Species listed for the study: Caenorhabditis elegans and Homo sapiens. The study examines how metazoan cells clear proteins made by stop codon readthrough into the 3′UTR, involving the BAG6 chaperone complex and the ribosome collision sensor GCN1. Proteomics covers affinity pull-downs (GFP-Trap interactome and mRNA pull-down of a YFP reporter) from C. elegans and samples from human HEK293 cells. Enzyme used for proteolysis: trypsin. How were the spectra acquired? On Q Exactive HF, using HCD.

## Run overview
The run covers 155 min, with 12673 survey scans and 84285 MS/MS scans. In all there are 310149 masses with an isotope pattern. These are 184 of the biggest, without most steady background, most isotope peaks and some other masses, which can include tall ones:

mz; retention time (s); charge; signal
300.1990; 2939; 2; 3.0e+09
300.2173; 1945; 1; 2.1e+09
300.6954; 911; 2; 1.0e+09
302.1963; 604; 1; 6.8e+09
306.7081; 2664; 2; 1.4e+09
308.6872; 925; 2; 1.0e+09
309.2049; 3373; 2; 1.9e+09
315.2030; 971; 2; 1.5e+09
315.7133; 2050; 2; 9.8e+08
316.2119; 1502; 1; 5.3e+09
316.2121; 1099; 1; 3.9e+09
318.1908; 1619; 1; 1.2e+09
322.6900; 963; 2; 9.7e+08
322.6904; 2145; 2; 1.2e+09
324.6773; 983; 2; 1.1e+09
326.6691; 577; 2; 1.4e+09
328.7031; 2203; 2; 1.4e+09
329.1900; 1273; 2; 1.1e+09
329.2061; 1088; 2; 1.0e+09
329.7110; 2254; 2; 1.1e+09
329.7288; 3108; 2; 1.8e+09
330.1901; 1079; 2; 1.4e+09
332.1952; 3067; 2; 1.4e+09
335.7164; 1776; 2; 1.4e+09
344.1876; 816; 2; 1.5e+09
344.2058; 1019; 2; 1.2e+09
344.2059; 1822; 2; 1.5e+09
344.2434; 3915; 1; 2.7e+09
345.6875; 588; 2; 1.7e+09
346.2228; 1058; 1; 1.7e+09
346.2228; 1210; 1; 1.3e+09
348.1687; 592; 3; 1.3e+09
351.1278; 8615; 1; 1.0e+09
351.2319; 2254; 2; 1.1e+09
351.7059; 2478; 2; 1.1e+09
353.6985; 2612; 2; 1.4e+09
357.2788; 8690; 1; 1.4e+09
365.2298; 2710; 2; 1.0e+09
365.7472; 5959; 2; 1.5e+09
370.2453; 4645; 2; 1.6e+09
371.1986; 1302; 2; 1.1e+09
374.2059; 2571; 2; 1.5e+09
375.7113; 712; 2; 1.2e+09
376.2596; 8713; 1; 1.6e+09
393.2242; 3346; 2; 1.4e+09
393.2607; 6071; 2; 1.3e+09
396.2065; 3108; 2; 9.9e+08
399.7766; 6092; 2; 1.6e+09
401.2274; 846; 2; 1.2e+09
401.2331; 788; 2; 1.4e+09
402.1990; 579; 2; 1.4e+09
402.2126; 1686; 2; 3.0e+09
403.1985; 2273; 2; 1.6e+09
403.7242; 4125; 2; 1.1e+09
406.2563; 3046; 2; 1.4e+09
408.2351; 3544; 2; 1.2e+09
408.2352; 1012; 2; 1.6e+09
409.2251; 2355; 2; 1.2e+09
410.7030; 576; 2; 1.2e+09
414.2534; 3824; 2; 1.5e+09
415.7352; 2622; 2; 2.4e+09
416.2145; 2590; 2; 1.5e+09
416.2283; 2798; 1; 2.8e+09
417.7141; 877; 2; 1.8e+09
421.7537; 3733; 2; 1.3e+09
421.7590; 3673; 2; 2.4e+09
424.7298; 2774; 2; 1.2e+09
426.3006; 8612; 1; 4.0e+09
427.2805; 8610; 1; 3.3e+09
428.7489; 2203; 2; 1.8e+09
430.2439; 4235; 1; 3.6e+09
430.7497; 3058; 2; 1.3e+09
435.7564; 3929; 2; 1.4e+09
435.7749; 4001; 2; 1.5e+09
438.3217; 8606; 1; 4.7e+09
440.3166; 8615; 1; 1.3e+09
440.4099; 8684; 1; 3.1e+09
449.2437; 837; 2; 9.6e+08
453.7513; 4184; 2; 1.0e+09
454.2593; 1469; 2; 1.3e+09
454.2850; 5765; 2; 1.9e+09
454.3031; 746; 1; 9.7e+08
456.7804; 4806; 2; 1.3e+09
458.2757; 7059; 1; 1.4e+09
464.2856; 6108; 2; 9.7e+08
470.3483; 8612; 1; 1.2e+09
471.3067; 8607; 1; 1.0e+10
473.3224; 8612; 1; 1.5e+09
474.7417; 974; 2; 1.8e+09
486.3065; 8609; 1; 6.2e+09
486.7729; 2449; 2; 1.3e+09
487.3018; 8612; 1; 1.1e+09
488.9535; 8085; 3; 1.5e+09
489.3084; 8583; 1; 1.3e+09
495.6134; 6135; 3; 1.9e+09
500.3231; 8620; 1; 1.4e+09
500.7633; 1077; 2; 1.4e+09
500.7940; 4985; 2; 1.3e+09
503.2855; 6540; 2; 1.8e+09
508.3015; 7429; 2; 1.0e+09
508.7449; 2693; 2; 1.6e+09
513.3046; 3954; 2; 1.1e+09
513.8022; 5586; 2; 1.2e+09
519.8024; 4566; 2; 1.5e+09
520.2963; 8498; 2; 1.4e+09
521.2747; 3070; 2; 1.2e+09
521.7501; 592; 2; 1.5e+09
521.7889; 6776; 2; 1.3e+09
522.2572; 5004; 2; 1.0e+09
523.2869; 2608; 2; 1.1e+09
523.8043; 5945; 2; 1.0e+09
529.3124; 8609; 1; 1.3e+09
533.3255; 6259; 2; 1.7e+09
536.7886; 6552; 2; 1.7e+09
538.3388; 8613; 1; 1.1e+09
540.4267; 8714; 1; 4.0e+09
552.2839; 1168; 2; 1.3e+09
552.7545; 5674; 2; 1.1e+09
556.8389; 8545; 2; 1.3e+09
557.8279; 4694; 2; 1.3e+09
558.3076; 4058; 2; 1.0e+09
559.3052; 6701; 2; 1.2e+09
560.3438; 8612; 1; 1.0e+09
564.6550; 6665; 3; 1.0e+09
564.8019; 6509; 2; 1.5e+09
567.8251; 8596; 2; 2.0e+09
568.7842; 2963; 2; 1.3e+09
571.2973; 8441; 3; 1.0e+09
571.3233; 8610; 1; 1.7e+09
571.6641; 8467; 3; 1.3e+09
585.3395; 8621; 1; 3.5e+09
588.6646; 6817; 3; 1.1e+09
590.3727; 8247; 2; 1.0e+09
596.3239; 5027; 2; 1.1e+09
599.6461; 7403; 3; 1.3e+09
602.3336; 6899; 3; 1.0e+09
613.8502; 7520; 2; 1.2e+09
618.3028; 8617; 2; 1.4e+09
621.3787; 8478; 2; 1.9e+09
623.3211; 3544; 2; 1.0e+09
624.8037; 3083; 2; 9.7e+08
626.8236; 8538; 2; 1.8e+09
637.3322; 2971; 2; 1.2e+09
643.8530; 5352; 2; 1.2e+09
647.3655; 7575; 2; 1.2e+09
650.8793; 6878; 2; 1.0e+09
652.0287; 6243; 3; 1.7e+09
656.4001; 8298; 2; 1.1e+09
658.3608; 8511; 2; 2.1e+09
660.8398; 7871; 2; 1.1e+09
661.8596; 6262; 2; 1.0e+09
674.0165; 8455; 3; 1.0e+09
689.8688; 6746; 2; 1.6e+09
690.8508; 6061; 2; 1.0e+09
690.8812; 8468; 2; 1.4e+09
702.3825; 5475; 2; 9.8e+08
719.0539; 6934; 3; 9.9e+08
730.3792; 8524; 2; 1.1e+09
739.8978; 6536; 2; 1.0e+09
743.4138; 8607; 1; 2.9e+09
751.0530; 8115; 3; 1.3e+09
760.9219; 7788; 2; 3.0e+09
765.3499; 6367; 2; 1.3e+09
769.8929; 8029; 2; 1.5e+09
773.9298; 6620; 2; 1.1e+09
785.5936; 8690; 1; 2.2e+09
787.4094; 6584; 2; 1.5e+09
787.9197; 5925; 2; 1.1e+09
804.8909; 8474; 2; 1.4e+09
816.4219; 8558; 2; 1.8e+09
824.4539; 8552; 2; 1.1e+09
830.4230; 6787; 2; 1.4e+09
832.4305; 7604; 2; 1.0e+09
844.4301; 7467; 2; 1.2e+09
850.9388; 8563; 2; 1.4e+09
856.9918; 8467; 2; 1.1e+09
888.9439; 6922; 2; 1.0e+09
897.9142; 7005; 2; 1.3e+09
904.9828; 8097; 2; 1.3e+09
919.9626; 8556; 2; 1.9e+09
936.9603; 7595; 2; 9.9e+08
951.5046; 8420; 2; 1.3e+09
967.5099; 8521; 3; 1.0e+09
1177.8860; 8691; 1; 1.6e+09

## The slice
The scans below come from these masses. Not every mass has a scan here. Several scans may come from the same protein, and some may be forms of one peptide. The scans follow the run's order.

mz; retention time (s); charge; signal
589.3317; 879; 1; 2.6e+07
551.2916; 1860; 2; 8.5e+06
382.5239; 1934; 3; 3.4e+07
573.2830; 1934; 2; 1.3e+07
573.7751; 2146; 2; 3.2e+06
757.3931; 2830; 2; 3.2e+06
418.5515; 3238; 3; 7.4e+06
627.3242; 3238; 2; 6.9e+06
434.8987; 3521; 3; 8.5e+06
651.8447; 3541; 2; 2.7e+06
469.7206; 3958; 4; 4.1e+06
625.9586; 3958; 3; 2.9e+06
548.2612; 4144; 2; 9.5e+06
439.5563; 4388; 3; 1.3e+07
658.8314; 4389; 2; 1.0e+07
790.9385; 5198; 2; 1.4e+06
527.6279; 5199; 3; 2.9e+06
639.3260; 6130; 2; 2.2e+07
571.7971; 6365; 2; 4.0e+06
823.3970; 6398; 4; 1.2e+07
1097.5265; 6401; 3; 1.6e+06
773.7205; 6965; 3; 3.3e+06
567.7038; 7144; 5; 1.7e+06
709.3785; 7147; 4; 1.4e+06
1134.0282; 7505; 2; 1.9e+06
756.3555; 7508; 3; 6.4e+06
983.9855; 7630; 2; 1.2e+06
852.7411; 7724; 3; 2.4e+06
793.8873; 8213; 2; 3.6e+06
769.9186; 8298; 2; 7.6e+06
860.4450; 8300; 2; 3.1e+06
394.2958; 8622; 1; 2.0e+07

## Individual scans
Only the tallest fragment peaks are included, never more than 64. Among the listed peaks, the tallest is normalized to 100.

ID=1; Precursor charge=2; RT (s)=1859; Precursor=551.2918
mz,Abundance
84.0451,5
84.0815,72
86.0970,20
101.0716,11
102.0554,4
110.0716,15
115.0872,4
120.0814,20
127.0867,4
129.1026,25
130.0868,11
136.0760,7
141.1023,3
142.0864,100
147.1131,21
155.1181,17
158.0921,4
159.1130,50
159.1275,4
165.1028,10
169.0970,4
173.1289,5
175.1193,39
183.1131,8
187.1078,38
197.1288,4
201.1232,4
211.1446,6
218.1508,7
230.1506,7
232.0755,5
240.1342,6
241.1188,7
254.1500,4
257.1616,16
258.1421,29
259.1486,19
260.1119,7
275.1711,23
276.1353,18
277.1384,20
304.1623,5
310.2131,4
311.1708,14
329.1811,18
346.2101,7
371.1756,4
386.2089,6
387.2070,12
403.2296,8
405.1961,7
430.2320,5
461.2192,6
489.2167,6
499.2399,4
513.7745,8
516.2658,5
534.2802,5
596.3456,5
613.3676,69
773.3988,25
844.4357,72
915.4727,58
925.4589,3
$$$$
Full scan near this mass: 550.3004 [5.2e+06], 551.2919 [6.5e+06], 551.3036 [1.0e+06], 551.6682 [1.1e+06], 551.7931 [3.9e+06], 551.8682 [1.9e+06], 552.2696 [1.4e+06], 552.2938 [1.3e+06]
Putative peptide: K(cm)AAC(cam)PIVER - 75%; or other - 25%
From: Small ribosomal subunit protein uS7 (rps-5, P49041), if the peptide is right
Fragment matches: y1 (175.1193), y2 (304.1623), y3 (403.2296), y5 (613.3676), y6 (773.3988), y6++ (387.2070), y7 (844.4357), y8 (915.4727), b2 (258.1421), b3 (329.1811), b4 (489.2167), y1-NH3 (158.0921), y5-NH3 (596.3456), b2-H2O (240.1342), b2-NH3 (241.1188), b3-H2O (311.1708), a1 (159.1130), a2 (230.1506), a4 (461.2192), internal PI (211.1446), internal AC(cam) (232.0755), internal PIV (310.2131), internal C(cam)PI (371.1756), imm E-H2O (84.0451), imm L/I (86.0970), imm E (102.0554)

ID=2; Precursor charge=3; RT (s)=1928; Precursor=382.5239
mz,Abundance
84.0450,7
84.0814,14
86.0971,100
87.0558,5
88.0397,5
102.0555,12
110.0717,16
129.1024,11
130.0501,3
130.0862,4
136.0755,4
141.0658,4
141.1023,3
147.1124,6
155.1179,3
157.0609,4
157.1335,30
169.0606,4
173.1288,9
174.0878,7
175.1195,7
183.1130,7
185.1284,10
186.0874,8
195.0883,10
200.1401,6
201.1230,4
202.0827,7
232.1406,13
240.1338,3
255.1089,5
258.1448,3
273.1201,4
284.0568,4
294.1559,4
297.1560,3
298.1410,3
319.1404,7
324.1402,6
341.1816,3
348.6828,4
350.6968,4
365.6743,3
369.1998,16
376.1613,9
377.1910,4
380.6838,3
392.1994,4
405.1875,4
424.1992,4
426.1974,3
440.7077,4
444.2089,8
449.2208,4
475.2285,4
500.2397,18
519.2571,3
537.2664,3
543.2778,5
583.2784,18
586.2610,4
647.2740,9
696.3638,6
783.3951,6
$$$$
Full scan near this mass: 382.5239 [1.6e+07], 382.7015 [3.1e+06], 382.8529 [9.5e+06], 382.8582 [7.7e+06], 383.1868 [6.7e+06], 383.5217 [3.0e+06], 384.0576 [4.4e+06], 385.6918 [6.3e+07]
Putative peptide: LANSLM(ox)MHGR - 98%
From: Small ribosomal subunit protein uS7 (rps-5, P49041)
Fragment matches: y1 (175.1195), y2 (232.1406), y3 (369.1998), y4 (500.2397), y5 (647.2740), y5++ (324.1402), y6++ (380.6838), y7++ (424.1992), b2 (185.1284), y5-CH4SO (583.2784), y6-CH4SO (696.3638), y6-CH4SO++ (348.6828), y7-CH4SO (783.3951), y7-CH4SO++ (392.1994), a2 (157.1335), internal SL-CO (173.1288), internal NS-CO (174.0878), internal SL-H2O (183.1130), internal AN (186.0874), internal HG (195.0883), internal SL (201.1230), internal NS (202.0827), internal ANS-H2O (255.1089), internal ANS (273.1201), imm L/I (86.0971), imm N (87.0558), imm H (110.0717)

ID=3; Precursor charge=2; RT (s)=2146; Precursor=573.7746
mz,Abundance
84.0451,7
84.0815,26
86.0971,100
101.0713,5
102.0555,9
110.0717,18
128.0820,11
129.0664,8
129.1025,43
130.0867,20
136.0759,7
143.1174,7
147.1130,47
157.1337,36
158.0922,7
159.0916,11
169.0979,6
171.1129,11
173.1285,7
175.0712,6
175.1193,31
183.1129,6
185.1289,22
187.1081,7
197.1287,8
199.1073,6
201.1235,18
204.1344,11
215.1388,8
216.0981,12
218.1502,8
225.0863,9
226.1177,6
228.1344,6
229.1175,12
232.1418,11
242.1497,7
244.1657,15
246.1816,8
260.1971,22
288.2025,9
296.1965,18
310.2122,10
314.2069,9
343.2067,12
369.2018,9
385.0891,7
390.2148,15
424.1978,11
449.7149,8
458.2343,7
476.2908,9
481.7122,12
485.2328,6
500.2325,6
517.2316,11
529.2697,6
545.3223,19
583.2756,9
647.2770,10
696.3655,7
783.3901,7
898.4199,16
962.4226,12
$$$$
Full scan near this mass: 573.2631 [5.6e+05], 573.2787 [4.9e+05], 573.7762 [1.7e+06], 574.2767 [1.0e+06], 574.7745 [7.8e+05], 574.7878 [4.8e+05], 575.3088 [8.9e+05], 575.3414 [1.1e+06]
Against scan 2, this peptide measures about 0.98 Da heavier. The peaks in common include scan 2's b2, y1, y2, y3, y4, y5 and y7++.
Putative peptide: LAN(deam)SLM(ox)MHGR - 80%; or LAN(deam)SLMM(ox)HGR - 15%
Too few site-determining ions to place the modification firmly.
From: Small ribosomal subunit protein uS7 (rps-5, P49041)
Fragment matches, assuming the first: y1 (175.1193), y2 (232.1418), y3 (369.2018), y4 (500.2325), y5 (647.2770), y7++ (424.1978), y8 (962.4226), y8++ (481.7122), y9++ (517.2316), b2 (185.1289), y1-NH3 (158.0922), y5-CH4SO (583.2756), y6-CH4SO (696.3655), y7-CH4SO (783.3901), y8-CH4SO (898.4199), y8-CH4SO++ (449.7149), y9-CH4SO++ (485.2328), a2 (157.1337), imm L/I (86.0971), imm H (110.0717)

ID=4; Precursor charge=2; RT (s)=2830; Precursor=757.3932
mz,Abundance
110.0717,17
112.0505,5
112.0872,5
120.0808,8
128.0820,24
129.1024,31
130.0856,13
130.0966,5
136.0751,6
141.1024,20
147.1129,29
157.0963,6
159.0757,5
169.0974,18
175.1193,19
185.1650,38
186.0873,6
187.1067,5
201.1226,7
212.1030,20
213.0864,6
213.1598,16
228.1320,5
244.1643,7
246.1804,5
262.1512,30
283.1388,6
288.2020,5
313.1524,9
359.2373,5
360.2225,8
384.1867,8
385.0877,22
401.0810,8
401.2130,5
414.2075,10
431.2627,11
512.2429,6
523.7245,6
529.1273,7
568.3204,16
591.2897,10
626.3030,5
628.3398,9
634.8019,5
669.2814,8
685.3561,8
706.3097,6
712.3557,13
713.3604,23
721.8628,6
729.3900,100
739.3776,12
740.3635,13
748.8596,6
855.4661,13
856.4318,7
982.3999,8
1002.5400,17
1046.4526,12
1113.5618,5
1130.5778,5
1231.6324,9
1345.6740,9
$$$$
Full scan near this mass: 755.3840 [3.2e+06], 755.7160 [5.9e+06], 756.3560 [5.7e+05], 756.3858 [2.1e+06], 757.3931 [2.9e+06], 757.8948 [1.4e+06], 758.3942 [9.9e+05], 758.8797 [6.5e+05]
Putative peptide: APNTQFSTVHANVK - 99%
From: Nicotinic receptor-associated protein 4 (nra-4, H2KYE0)
Fragment matches: y1 (147.1129), y2 (246.1804), y3 (360.2225), y4 (431.2627), y5 (568.3204), y8 (855.4661), y9 (1002.5400), y10 (1130.5778), y11 (1231.6324), y12 (1345.6740), y13++ (721.8628), b2 (169.0974), b3 (283.1388), b4 (384.1867), b5 (512.2429), b12++ (634.8019), y1-H2O (129.1024), y1-NH3 (130.0856), y10-NH3 (1113.5618), y13-NH3++ (713.3604), b12-NH3++ (626.3030), a2 (141.1024), imm H (110.0717), imm F (120.0808)

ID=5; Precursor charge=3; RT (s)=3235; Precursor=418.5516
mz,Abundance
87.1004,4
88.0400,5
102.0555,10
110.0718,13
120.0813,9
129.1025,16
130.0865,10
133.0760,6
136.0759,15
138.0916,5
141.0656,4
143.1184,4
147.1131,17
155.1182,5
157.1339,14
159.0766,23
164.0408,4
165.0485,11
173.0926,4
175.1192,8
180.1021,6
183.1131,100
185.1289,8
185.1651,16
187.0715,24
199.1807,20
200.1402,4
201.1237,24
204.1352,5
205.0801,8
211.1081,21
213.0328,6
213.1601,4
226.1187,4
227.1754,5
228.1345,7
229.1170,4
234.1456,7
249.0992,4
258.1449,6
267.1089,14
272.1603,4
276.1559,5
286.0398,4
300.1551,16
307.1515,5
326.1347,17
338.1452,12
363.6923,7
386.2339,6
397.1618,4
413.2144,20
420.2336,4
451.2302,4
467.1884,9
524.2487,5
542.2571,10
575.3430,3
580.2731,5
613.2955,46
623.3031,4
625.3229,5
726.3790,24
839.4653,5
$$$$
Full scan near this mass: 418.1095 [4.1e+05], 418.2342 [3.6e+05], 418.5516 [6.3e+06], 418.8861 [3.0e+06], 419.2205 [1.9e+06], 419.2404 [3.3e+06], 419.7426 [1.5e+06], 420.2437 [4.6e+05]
Putative peptide: EVDALIAEHEK - 99%
From: Proteasome subunit alpha type-4 (pas-3, Q9N599)
Fragment matches: y1 (147.1131), y2 (276.1559), y3 (413.2144), y4 (542.2571), y5 (613.2955), y5++ (307.1515), y6 (726.3790), y6++ (363.6923), y7 (839.4653), y7++ (420.2336), b2 (229.1170), y1-H2O (129.1025), y1-NH3 (130.0865), y2-H2O (258.1449), y4-H2O (524.2487), b2-H2O (211.1081), b3-H2O (326.1347), a1 (102.0555), a2 (201.1237), internal DAL (300.1551), internal AEH (338.1452), internal IAEH (451.2302), internal AEHE (467.1884), imm D (88.0400), imm H (110.0718)

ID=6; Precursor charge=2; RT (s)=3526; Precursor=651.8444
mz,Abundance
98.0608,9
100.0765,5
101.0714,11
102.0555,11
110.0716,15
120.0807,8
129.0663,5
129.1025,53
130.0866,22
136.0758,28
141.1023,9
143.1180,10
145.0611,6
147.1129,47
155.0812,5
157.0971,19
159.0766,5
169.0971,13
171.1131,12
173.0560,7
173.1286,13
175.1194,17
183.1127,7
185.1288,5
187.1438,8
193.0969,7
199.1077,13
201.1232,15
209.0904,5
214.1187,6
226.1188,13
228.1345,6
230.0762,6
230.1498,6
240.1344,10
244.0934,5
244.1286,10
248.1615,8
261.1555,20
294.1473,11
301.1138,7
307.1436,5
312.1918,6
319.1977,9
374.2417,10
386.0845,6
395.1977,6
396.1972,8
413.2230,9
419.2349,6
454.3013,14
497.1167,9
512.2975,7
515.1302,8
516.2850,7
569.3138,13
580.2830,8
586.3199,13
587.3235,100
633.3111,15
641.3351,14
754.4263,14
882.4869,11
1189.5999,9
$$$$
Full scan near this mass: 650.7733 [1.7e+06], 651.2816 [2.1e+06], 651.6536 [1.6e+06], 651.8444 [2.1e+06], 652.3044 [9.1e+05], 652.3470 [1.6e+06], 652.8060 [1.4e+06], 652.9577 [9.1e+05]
Putative peptide: ISGYQLEVHTR - 99%
From: Nicotinic receptor-associated protein 4 (nra-4, H2KYE0)
Fragment matches: y1 (175.1194), y3 (413.2230), y4 (512.2975), y5 (641.3351), y6 (754.4263), y7 (882.4869), y10 (1189.5999), b2 (201.1232), y3-NH3 (396.1972), b2-H2O (183.1127), b3-H2O (240.1344), a2 (173.1286), a3 (230.1498), imm Q (101.0714), imm E (102.0555), imm H (110.0716), imm Y (136.0758)

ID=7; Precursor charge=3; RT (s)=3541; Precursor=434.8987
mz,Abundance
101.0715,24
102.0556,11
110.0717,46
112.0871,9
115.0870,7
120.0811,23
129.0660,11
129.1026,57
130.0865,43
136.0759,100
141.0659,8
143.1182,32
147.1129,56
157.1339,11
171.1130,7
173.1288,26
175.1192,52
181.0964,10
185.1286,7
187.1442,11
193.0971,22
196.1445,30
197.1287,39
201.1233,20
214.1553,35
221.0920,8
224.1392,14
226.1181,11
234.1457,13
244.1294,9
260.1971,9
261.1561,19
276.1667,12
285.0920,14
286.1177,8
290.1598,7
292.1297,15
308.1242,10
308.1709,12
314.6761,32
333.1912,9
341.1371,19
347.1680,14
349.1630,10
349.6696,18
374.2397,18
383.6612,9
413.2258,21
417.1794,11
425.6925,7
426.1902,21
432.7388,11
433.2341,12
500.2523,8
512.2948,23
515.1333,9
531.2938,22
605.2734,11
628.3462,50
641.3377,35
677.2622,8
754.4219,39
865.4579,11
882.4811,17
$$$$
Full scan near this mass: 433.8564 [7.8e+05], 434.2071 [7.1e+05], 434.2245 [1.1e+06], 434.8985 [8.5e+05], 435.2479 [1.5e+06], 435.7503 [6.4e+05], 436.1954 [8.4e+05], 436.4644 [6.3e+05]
The same neutral mass as scan 6, in a different charge state and at about the same time. Shared peaks include that scan's b2, y1, y3, y4, y5, y6 and y7.
Putative peptide: ISGYQLEVHTR - 99%
From: Nicotinic receptor-associated protein 4 (nra-4, H2KYE0)
Fragment matches: y1 (175.1192), y2 (276.1667), y3 (413.2258), y4 (512.2948), y5 (641.3377), y6 (754.4219), y7 (882.4811), b2 (201.1233), y7-NH3 (865.4579), y7-H2O++ (432.7388), y7-NH3++ (433.2341), a2 (173.1288), internal SGY (308.1242), imm Q (101.0715), imm E (102.0556), imm H (110.0717), imm R-NH3 (112.0871), imm Y (136.0759)

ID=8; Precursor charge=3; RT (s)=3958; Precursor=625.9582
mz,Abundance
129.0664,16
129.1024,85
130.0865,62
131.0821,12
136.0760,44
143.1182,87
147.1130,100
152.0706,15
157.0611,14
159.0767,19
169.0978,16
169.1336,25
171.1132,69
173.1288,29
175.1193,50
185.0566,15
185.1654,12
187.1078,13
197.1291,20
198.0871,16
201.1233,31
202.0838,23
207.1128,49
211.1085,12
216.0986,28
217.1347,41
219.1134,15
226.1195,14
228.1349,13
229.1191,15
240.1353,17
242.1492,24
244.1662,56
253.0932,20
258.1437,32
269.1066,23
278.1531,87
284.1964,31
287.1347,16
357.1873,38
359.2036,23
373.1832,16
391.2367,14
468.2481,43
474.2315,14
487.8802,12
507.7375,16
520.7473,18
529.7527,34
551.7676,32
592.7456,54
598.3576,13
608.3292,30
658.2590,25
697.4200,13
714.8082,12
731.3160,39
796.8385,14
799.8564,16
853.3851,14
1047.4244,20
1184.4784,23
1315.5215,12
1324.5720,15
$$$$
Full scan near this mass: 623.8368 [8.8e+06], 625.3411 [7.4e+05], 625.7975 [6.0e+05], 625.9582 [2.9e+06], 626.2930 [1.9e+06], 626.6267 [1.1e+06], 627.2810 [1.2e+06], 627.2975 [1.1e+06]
Putative peptide: AVLMHDDDLDRTTDMK - 90%
From: GP-PDE domain-containing protein (CELE_T12B3.3, Q9UAW8)
Fragment matches: y1 (147.1130), y2 (278.1531), y11 (1324.5720), y12++ (731.3160), y13++ (796.8385), y14++ (853.3851), b2 (171.1132), b3 (284.1964), b14++ (799.8564), y1-H2O (129.1024), y1-NH3 (130.0865), a2 (143.1182), internal RTT (359.2036), internal DRT (373.1832), internal DRTT (474.2315)

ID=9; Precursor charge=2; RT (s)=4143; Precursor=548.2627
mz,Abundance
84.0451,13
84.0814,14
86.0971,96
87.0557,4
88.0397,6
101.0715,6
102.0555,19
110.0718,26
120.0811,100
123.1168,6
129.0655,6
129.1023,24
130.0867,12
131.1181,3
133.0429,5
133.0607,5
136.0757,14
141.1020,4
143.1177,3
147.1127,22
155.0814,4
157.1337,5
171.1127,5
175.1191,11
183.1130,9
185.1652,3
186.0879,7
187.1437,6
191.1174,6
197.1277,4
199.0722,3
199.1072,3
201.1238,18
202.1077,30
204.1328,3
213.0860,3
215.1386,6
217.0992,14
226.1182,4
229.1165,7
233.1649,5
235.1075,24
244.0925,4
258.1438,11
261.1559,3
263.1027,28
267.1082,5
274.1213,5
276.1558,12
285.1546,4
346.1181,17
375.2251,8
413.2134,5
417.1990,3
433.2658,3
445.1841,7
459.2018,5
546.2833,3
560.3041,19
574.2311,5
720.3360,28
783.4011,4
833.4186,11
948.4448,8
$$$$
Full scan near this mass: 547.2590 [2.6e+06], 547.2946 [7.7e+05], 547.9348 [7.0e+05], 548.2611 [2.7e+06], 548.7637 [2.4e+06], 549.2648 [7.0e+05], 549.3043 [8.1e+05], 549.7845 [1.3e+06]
Putative peptide: FDIC(cam)GQVEK - 99%
From: Nicotinic receptor-associated protein 4 (nra-4, H2KYE0)
Fragment matches: y1 (147.1127), y2 (276.1558), y3 (375.2251), y5 (560.3041), y6 (720.3360), y7 (833.4186), y8 (948.4448), b2 (263.1027), y1-H2O (129.1023), y1-NH3 (130.0867), y2-H2O (258.1438), a2 (235.1075), internal GQ (186.0879), internal DI-CO (201.1238), internal DI (229.1165), internal IC(cam) (274.1213), internal GQV (285.1546), internal C(cam)GQ (346.1181), internal C(cam)GQV (445.1841), internal IC(cam)GQ (459.2018), imm E-H2O (84.0451), imm K-NH3 (84.0814), imm L/I (86.0971), imm D (88.0397), imm Q (101.0715), imm E (102.0555), imm F (120.0811), imm C(cam) (133.0429)

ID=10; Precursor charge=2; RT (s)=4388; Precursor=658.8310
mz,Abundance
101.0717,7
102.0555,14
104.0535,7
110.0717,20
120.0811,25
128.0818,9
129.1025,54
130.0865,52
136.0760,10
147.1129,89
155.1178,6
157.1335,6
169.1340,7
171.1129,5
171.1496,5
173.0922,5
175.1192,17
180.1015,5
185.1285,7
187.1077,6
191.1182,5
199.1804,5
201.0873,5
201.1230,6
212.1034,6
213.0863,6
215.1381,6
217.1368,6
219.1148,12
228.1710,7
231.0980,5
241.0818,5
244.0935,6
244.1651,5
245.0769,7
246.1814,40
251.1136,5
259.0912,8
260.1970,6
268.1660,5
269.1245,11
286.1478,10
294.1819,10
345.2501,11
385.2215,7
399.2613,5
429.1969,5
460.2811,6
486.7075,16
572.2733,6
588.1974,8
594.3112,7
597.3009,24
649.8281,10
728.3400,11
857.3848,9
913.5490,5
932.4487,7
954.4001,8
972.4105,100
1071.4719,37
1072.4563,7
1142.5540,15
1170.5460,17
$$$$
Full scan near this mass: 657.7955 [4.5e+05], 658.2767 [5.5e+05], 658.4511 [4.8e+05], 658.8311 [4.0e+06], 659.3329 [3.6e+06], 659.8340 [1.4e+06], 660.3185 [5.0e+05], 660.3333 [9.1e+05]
Putative peptide: ERVPDMEDVVK - 99%
From: GP-PDE domain-containing protein (CELE_T12B3.3, Q9UAW8)
Fragment matches: y1 (147.1129), y2 (246.1814), y3 (345.2501), y4 (460.2811), y8 (932.4487), y10++ (594.3112), b2 (286.1478), b3 (385.2215), b5 (597.3009), b6 (728.3400), b7 (857.3848), b7++ (429.1969), b8 (972.4105), b8++ (486.7075), b9 (1071.4719), b10 (1170.5460), y1-H2O (129.1025), y1-NH3 (130.0865), y2-H2O (228.1710), b2-NH3 (269.1245), b8-H2O (954.4001), a1 (102.0555), a10 (1142.5540), p-H2O++ (649.8281), internal PD (213.0863), internal ED (245.0769), internal PDMED (588.1974), imm M (104.0535)

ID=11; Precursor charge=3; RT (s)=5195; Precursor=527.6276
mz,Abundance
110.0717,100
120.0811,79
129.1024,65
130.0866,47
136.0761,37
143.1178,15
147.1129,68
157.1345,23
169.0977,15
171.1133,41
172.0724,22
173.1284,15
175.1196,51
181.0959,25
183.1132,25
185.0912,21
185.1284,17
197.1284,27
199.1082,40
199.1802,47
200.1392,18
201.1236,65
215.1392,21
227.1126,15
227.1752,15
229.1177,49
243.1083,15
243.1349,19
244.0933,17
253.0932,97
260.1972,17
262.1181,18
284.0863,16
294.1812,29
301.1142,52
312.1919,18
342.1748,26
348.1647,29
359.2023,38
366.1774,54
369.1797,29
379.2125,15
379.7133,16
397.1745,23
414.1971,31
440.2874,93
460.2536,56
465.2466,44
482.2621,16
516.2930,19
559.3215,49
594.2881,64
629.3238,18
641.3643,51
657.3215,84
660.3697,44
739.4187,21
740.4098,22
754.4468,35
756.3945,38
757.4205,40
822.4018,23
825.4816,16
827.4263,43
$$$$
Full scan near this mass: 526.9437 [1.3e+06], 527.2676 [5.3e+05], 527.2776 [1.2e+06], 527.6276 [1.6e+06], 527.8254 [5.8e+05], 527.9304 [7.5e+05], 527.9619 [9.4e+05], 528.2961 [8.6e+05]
Putative peptide: ERELEVALSNPPVK - 90%
From: Spliceosome associated factor 3, U4/U6 recycling protein (sart-3, Q17430)
Fragment matches: y1 (147.1129), y4 (440.2874), y6 (641.3643), y7 (754.4468), y8 (825.4816), b5 (657.3215), b6 (756.3945), b7 (827.4263), y1-H2O (129.1024), y1-NH3 (130.0866), a5 (629.3238), internal PPV (294.1812)

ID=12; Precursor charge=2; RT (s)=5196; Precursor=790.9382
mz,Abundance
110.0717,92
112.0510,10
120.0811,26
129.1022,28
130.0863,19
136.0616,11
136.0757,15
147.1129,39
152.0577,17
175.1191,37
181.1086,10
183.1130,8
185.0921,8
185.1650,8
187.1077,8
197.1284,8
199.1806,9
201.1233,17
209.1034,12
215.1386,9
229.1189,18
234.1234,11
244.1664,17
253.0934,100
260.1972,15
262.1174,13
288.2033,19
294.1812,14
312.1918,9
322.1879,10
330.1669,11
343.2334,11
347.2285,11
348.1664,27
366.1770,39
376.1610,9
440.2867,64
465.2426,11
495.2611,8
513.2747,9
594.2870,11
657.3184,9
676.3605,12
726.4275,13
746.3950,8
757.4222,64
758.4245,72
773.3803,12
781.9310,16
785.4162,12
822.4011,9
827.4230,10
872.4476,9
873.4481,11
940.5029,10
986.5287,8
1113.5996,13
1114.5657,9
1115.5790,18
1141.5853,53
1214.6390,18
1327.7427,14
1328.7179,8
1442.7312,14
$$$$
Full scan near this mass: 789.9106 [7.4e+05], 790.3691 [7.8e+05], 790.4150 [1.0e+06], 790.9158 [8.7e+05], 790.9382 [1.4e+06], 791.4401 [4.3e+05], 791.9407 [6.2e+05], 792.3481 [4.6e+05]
Same neutral mass as scan 11, at another charge and at about the same time. The peaks in common include scan 11's b5, b7, y1 and y4.
Putative peptide: ERELEVALSNPPVK - 99%
From: Spliceosome associated factor 3, U4/U6 recycling protein (sart-3, Q17430)
Fragment matches: y1 (147.1129), y3 (343.2334), y4 (440.2867), b5 (657.3184), b7 (827.4230), b8 (940.5029), b10 (1141.5853), y1-H2O (129.1022), y1-NH3 (130.0863), p-H2O++ (781.9310)

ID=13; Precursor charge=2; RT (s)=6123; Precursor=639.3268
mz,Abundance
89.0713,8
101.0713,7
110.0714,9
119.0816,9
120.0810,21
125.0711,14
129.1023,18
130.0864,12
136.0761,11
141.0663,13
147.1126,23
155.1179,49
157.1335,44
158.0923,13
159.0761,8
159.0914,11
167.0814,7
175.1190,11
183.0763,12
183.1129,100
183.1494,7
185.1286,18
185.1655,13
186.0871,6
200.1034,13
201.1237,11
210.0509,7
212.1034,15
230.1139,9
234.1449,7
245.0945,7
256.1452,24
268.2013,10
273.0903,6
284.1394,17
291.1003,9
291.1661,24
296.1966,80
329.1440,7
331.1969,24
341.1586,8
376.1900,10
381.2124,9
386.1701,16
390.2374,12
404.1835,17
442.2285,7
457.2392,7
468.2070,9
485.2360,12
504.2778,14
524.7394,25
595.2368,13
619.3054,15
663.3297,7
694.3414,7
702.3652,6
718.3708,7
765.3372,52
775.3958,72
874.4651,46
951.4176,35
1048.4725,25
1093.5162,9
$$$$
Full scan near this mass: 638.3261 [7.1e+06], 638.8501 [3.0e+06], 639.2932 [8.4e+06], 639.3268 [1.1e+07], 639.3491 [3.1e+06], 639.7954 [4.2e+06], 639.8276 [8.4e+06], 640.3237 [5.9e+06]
Putative peptide: KDLGVSEGGGSGSK - 25%; or QIAETKTEDGGK with an M+1 precursor - 25%; or other - 50%
More than one sequence is compatible with the scan.
Fragment matches, assuming the first: y1 (147.1126), y2 (234.1449), y3 (291.1661), y9 (765.3372), y1-H2O (129.1023), y1-NH3 (130.0864), b11-H2O++ (485.2360)

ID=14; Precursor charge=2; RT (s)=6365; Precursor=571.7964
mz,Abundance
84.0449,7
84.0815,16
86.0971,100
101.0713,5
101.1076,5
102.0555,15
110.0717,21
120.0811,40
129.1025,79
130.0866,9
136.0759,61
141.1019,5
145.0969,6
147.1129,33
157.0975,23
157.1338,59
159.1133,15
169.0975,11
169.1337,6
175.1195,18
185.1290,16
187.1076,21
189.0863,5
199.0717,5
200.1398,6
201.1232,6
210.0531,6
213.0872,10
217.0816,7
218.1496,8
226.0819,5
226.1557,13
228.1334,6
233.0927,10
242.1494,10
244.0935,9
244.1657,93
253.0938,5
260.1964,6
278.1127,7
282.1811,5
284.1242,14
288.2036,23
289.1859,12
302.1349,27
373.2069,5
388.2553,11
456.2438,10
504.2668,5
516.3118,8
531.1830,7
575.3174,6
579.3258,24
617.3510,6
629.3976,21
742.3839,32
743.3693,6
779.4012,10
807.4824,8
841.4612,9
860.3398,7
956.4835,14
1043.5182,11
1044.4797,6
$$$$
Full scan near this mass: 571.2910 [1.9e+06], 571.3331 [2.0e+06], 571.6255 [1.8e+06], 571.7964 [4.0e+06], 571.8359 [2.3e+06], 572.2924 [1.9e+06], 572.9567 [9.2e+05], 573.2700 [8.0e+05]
Putative peptide: VSDVYGFLSR - 99%
From: Mitochondrial-processing peptidase subunit alpha (mppa-1, Q95XN2)
Fragment matches: y1 (175.1195), y5 (579.3258), y6 (742.3839), y7 (841.4612), y8 (956.4835), y9 (1043.5182), b2 (187.1076), b3 (302.1349), b2-H2O (169.0975), b3-H2O (284.1242), a2 (159.1133), imm L/I (86.0971), imm F (120.0811), imm Y (136.0759)
Another precursor seems to contribute: GVENILQVAAK, charge 2, m/z 571.33; its peaks: y1 (147.1129), b2 (157.0975), y2 (218.1496), y3 (289.1859), y4 (388.2553), y5 (516.3118), y6 (629.3976)

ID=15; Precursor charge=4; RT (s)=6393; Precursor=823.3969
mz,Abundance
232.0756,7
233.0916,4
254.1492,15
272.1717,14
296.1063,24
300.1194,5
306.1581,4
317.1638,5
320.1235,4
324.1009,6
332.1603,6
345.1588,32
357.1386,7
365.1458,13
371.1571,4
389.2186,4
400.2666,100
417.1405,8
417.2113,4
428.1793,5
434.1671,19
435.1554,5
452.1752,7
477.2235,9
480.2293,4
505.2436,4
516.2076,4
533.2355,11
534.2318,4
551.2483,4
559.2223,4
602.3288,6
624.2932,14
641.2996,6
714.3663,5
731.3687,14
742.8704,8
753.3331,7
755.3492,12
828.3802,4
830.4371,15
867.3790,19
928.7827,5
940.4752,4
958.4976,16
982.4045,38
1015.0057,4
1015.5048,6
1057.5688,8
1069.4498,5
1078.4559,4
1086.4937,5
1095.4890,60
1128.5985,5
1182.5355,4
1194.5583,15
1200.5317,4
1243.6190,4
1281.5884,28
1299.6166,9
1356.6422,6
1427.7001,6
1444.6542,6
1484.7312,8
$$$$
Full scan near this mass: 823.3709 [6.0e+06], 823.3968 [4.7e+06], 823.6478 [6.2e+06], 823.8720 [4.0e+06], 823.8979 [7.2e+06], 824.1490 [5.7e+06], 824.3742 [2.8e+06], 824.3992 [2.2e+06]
Putative peptide: IAC(cam)YPVGSYHNPSFGGVGPSDAVQVESDPRK - 90%
From: FH2 domain-containing protein (CELE_Y55F3AM.13, Q9N362)
Fragment matches: y3 (400.2666), y5 (602.3288), y6 (731.3687), y7 (830.4371), y8 (958.4976), y9 (1057.5688), y10 (1128.5985), y11 (1243.6190), y13 (1427.7001), y13++ (714.3663), y14 (1484.7312), y14++ (742.8704), y20++ (1015.0057), b3 (345.1588), y8-H2O (940.4752), a3 (317.1638), internal PVG (254.1492), internal PSD (300.1194), internal PSF (332.1603), internal GPSD (357.1386), internal PSDA (371.1571), internal YPVG (417.2113), internal PVGSYH (641.2996), y20++ M+1 (1015.5048)
Another precursor seems to contribute: SNYSVIDNEFGNMR, charge 2, m/z 823.37; its peaks: y2 (306.1581), b3 (365.1458), b4 (452.1752), y4 (477.2235), b5 (551.2483), y5 (624.2932), y6 (753.3331), y7 (867.3790), y8 (982.4045), y9 (1095.4890), y10 (1194.5583), y11 (1281.5884), y12 (1444.6542)

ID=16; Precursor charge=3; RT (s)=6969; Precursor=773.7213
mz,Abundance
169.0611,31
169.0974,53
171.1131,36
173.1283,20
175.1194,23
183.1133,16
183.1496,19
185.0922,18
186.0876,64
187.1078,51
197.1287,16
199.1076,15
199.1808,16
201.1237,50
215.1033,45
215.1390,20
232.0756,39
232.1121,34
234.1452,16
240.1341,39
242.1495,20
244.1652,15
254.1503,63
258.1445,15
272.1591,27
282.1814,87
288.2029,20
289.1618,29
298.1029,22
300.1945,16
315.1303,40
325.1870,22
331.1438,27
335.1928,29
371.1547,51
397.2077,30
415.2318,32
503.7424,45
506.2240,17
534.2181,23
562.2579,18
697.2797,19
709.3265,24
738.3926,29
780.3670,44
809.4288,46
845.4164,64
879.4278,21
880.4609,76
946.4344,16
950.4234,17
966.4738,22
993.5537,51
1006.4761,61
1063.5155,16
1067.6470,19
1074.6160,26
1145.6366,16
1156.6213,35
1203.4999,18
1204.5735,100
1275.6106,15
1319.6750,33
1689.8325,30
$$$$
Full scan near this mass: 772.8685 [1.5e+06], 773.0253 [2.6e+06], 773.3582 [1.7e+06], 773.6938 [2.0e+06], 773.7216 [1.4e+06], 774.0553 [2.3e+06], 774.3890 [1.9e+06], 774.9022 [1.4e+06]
Putative peptide: LSVAC(cam)VPSGEYYLAASHVNGPK - 99%
From: Nicotinic receptor-associated protein 4 (nra-4, H2KYE0)
Fragment matches: y2 (244.1652), y4 (415.2318), y7 (738.3926), y8 (809.4288), y9 (880.4609), y10 (993.5537), y11 (1156.6213), y12 (1319.6750), y16 (1689.8325), y16++ (845.4164), b2 (201.1237), b3 (300.1945), b2-H2O (183.1133), b3-H2O (282.1814), a2 (173.1283), internal SVA-H2O (240.1341), internal SVA (258.1445), internal VAC(cam) (331.1438), internal PSGE (371.1547), internal PSGEY (534.2181)

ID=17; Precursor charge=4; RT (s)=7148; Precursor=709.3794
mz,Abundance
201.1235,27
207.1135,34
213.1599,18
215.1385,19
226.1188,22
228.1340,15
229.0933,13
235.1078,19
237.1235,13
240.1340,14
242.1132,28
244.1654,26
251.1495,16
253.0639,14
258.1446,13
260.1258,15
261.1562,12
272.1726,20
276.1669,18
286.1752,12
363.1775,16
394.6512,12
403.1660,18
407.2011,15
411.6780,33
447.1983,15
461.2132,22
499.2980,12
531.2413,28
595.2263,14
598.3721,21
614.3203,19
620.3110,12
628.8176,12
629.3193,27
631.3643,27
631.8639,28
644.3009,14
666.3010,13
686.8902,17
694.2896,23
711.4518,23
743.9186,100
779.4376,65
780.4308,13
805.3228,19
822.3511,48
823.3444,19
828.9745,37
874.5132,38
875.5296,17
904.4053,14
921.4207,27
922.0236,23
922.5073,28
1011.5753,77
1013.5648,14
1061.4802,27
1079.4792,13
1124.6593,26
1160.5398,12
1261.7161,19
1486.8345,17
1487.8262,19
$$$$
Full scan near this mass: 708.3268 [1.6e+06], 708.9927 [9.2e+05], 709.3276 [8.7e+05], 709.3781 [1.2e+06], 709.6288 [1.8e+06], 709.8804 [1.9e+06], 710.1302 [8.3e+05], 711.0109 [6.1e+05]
Putative peptide: NNNDHVQVASVVAPQHLHYLVNLPR - 99%
From: Nicotinic receptor-associated protein 4 (nra-4, H2KYE0)
Fragment matches: y2 (272.1726), y4 (499.2980), y5 (598.3721), y6 (711.4518), y7 (874.5132), y8 (1011.5753), y9 (1124.6593), y10 (1261.7161), y10++ (631.3643), y12 (1486.8345), y12++ (743.9186), y13++ (779.4376), y14++ (828.9745), y16++ (922.0236), b2 (229.0933), b5 (595.2263), b6 (694.2896), b7 (822.3511), b7++ (411.6780), b8 (921.4207), b8++ (461.2132), b10 (1079.4792), b7-NH3 (805.3228), b7-NH3++ (403.1660), b10-H2O (1061.4802), b10-H2O++ (531.2413), b11-H2O (1160.5398), a6 (666.3010), internal LV (213.1599), internal PQ (226.1188), internal VQ (228.1340), internal VAS-H2O (240.1340), internal HL (251.1495), internal VAS (258.1446), internal SVV (286.1752), internal PQH (363.1775), y10++ M+1 (631.8639), y12 M+1 (1487.8262)

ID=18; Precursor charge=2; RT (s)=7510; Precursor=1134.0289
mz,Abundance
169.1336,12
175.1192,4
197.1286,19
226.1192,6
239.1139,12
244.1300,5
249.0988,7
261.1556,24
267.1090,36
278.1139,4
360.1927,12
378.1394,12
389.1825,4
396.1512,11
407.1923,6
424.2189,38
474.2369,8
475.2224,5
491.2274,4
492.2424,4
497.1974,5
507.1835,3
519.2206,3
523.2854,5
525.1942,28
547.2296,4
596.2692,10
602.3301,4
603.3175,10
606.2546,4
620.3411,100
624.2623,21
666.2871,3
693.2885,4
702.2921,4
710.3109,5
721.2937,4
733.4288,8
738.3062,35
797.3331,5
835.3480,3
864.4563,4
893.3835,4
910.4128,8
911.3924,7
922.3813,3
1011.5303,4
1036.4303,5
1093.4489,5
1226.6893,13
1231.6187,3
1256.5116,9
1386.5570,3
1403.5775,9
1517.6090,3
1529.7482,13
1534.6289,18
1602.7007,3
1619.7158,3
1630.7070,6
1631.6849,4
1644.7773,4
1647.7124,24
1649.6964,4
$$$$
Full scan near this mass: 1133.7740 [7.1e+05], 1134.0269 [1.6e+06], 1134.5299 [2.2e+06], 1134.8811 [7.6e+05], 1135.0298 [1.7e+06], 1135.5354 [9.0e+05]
Putative peptide: HEEEVNPSNGYFMIPVYNK - 99%
From: Nicotinic receptor-associated protein 4 (nra-4, H2KYE0)
Fragment matches: y2 (261.1556), y3 (424.2189), y4 (523.2854), y5 (620.3411), y6 (733.4288), y7 (864.4563), y8 (1011.5303), y10 (1231.6187), y13 (1529.7482), b2 (267.1090), b3 (396.1512), b4 (525.1942), b5 (624.2623), b6 (738.3062), b7 (835.3480), b8 (922.3813), b9 (1036.4303), b10 (1093.4489), b10++ (547.2296), b11 (1256.5116), b12 (1403.5775), b12++ (702.2921), b13 (1534.6289), b14 (1647.7124), y2-NH3 (244.1300), y3-NH3 (407.1923), y5-NH3 (603.3175), b2-H2O (249.0988), b3-H2O (378.1394), b4-H2O (507.1835), b5-H2O (606.2546), b12-NH3 (1386.5570), b12-H2O++ (693.2885), b13-NH3 (1517.6090), a2 (239.1139), a4 (497.1974), a5 (596.2692), a6 (710.3109), a14 (1619.7158), internal PV-CO (169.1336), internal PV (197.1286), internal YN (278.1139), internal PVY (360.1927), internal PVYN (474.2369), internal PSNGY (519.2206), internal PSNGYF (666.2871)

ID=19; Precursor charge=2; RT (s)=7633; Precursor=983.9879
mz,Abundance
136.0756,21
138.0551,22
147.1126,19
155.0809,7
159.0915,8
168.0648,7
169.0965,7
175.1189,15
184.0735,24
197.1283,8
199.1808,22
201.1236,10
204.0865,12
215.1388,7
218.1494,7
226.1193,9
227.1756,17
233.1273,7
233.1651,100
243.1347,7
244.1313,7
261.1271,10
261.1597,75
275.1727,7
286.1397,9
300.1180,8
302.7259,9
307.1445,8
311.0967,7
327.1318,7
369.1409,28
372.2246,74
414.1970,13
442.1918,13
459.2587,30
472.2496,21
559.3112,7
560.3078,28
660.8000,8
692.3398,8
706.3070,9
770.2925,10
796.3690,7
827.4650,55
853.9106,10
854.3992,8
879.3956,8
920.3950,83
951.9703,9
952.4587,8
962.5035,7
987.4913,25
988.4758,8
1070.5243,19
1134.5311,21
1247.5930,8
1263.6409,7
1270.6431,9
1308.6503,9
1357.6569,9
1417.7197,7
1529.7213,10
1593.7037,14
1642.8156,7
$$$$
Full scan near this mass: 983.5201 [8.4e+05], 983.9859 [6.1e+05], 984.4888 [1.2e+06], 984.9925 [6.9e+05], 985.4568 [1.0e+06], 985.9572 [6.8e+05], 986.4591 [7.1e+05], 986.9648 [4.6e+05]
Putative peptide: FILN(deam)GSSIM(ox)C(cam)PGLTSPGAK - 98%
From: PUA domain-containing protein (C11D2.7, Q8MXH7)
Fragment matches: y1 (147.1126), y2 (218.1494), y3 (275.1727), y4 (372.2246), y5 (459.2587), y6 (560.3078), y9 (827.4650), y10 (987.4913), y11 (1134.5311), y12 (1247.5930), y16 (1593.7037), y17++ (853.9106), b2 (261.1597), y2-NH3 (201.1236), y11-CH4SO (1070.5243), y13-CH4SO (1270.6431), y16-CH4SO (1529.7213), y17-CH4SO (1642.8156), b4-NH3 (472.2496), a2 (233.1651), internal PG (155.0809), internal LT-H2O (197.1283), internal IL-CO (199.1808), internal LT (215.1388), internal PGA (226.1193), internal IL (227.1756), internal IM(ox) (261.1271), internal LN(deam)G (286.1397)

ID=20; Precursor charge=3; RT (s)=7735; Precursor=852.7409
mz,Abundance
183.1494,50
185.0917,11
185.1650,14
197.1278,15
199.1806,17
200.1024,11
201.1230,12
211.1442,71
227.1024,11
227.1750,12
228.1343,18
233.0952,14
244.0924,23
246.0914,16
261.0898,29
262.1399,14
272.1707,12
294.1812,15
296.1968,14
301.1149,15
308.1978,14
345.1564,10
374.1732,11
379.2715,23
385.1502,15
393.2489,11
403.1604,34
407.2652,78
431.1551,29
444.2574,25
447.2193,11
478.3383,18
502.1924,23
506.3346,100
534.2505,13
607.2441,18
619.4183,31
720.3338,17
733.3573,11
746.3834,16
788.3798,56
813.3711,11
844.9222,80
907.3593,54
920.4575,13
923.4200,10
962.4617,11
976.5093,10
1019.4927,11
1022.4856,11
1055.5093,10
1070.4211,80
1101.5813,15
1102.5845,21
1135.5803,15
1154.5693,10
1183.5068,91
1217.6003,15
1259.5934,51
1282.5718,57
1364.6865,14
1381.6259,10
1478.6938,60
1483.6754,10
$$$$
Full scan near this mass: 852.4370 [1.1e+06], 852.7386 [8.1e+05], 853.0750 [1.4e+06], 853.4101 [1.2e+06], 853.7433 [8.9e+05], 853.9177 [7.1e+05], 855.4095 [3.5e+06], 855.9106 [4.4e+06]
Putative peptide: QN(deam)GFAAQIEISHPAEIEWSNADK - 99%
From: Nicotinic receptor-associated protein 4 (nra-4, H2KYE0)
Fragment matches: y2 (262.1399), y4 (447.2193), y5 (534.2505), y6 (720.3338), y8 (962.4617), y11 (1259.5934), y13 (1483.6754), y18++ (1019.4927), b2 (244.0924), b3 (301.1149), b14++ (733.3573), b19++ (1055.5093), b4-NH3 (431.1551), b5-NH3 (502.1924)

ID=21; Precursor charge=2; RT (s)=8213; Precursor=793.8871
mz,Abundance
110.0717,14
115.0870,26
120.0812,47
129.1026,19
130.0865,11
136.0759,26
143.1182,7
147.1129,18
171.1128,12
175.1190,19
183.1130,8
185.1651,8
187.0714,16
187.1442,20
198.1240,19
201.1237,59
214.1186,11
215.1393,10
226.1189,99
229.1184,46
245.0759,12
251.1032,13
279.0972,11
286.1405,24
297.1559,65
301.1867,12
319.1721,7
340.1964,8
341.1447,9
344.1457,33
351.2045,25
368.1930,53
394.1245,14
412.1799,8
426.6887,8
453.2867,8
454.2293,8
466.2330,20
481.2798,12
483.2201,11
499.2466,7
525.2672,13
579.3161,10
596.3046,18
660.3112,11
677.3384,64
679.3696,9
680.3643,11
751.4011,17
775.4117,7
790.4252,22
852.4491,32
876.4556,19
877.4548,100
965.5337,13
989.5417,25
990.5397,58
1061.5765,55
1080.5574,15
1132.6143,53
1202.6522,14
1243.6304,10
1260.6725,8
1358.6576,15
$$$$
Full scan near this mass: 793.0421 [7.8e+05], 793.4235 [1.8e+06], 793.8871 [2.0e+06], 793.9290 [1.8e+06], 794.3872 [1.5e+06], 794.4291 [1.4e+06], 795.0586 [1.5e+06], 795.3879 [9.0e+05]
Putative peptide: VEDYDITATLDGFK - 99%
From: Nicotinic receptor-associated protein 4 (nra-4, H2KYE0)
Fragment matches: y1 (147.1129), y3 (351.2045), y4 (466.2330), y5 (579.3161), y6 (680.3643), y7 (751.4011), y8 (852.4491), y9 (965.5337), y10 (1080.5574), y11 (1243.6304), y12 (1358.6576), b2 (229.1184), b3 (344.1457), y1-H2O (129.1026), y1-NH3 (130.0865), a2 (201.1237), internal DYD (394.1245), imm F (120.0812), imm Y (136.0759)
Another precursor seems to contribute: DAVVNVITSISNAQR, charge 2, m/z 793.93; its peaks: y1 (175.1190), b2 (187.0714), b3 (286.1405), y7 (775.4117), y8 (876.4556), y9 (989.5417), y11 (1202.6522)

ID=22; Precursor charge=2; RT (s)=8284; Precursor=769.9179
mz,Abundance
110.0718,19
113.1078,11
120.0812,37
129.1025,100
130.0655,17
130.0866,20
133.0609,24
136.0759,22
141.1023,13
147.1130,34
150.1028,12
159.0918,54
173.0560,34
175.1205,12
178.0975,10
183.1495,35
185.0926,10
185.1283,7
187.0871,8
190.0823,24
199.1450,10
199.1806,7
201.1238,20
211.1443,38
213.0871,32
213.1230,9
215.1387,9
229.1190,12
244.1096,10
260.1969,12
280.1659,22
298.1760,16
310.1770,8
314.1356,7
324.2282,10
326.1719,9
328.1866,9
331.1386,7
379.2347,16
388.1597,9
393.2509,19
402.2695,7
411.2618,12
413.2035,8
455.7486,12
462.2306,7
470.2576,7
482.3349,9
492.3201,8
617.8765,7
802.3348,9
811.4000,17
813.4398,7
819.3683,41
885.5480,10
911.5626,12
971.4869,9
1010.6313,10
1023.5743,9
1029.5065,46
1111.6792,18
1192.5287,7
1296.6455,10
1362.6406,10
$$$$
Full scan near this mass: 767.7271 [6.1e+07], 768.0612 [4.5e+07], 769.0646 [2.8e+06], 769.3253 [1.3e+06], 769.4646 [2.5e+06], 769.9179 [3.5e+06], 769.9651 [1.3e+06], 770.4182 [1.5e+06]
Putative peptide: LPLSVPLPMENNSK - 99%
From: Mitochondrial-processing peptidase subunit alpha (mppa-1, Q95XN2)
Fragment matches: y1 (147.1130), y4 (462.2306), y7 (819.3683), y9 (1029.5065), b2 (211.1443), b3 (324.2282), b4 (411.2618), y1-H2O (129.1025), y1-NH3 (130.0866), y7-NH3 (802.3348), b4-H2O (393.2509), b5-H2O (492.3201), a2 (183.1495), internal PLS-H2O (280.1659), internal PLS (298.1760)

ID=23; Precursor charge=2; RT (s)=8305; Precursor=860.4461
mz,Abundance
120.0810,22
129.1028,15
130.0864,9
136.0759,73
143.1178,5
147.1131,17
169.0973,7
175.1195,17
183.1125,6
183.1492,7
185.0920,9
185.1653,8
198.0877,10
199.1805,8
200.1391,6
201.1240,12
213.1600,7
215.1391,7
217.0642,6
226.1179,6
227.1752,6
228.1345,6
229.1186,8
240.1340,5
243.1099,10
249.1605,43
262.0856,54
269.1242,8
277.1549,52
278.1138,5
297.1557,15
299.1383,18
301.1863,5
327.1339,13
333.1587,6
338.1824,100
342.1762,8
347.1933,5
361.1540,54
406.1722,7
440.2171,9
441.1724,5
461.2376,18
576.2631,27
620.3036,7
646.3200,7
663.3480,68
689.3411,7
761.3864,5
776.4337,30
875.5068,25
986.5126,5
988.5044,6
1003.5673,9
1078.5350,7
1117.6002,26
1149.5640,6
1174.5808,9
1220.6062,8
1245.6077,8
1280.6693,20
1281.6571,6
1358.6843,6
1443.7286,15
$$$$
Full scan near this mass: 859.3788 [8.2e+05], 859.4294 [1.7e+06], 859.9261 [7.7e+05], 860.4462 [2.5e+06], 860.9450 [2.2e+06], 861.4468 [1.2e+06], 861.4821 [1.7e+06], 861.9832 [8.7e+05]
Putative peptide: IYYYNQVIPLDYR - 99%
From: IntraMembrane Protease (IMPAS) family (imp-1, Q564X0)
Fragment matches: y1 (175.1195), y2 (338.1824), y5 (663.3480), y6 (776.4337), y7 (875.5068), y8 (1003.5673), y9 (1117.6002), y10 (1280.6693), y11 (1443.7286), b2 (277.1549), b3 (440.2171), y5-NH3 (646.3200), a2 (249.1605), internal VI-CO (185.1653), internal QV-CO (200.1391), internal LD-CO (201.1240), internal VI (213.1600), internal QV (228.1345), internal LD (229.1186), internal NQ (243.1099), internal YN (278.1138), internal YY-CO (299.1383), internal YY (327.1339), internal NQV (342.1762), internal YNQ (406.1722), imm Y (136.0759)

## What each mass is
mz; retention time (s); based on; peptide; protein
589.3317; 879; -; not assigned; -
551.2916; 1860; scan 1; K(cm)AAC(cam)PIVER (uncertain); rps-5, if the peptide is right
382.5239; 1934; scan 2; LANSLM(ox)MHGR; rps-5
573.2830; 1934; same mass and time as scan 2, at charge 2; LANSLM(ox)MHGR; rps-5
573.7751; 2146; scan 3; LAN(deam)SLM(ox)MHGR (site uncertain); rps-5
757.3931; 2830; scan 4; APNTQFSTVHANVK; nra-4
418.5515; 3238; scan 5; EVDALIAEHEK; pas-3
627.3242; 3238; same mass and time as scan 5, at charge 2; EVDALIAEHEK; pas-3
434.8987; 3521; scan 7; ISGYQLEVHTR; nra-4
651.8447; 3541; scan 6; ISGYQLEVHTR; nra-4
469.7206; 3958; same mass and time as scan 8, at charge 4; AVLMHDDDLDRTTDMK; GP-PDE domain-containing protein (Q9UAW8)
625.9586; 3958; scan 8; AVLMHDDDLDRTTDMK; GP-PDE domain-containing protein (Q9UAW8)
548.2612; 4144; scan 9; FDIC(cam)GQVEK; nra-4
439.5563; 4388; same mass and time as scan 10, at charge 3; ERVPDMEDVVK; GP-PDE domain-containing protein (Q9UAW8)
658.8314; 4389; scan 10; ERVPDMEDVVK; GP-PDE domain-containing protein (Q9UAW8)
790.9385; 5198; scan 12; ERELEVALSNPPVK; sart-3
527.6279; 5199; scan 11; ERELEVALSNPPVK; sart-3
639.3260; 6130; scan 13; KDLGVSEGGGSGSK (only a guess); -
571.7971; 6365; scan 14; VSDVYGFLSR; mppa-1
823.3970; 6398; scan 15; IAC(cam)YPVGSYHNPSFGGVGPSDAVQVESDPRK; FH2 domain-containing protein (Q9N362)
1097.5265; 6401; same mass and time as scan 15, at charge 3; IAC(cam)YPVGSYHNPSFGGVGPSDAVQVESDPRK; FH2 domain-containing protein (Q9N362)
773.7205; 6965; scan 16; LSVAC(cam)VPSGEYYLAASHVNGPK; nra-4
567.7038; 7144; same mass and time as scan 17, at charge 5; NNNDHVQVASVVAPQHLHYLVNLPR; nra-4
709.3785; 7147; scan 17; NNNDHVQVASVVAPQHLHYLVNLPR; nra-4
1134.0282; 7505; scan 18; HEEEVNPSNGYFMIPVYNK; nra-4
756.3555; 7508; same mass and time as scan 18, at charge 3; HEEEVNPSNGYFMIPVYNK; nra-4
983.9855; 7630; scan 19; FILN(deam)GSSIM(ox)C(cam)PGLTSPGAK; C11D2.7
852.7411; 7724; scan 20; QN(deam)GFAAQIEISHPAEIEWSNADK; nra-4
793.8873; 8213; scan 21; VEDYDITATLDGFK; nra-4
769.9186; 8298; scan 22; LPLSVPLPMENNSK; mppa-1
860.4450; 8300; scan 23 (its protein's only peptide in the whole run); IYYYNQVIPLDYR; imp-1 (rests on one peptide)
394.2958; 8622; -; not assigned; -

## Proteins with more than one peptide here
- Scans 4, 6, 7, 9, 16, 17, 18, 20 and 21: 8 peptides of Nicotinic receptor-associated protein 4 (nra-4, H2KYE0). These scans cover residues 53-71, 193-203, 258-279, 357-370, 384-392, 546-568, 759-772 and 999-1023 of its 1123 residues.
- Scans 8 and 10: 2 peptides of GP-PDE domain-containing protein (CELE_T12B3.3, Q9UAW8). These scans cover residues 106-121 and 158-168 of its 356 residues.
- Scans 14 and 22: 2 peptides of Mitochondrial-processing peptidase subunit alpha (mppa-1, Q95XN2). These scans cover residues 30-43 and 224-233 of its 514 residues.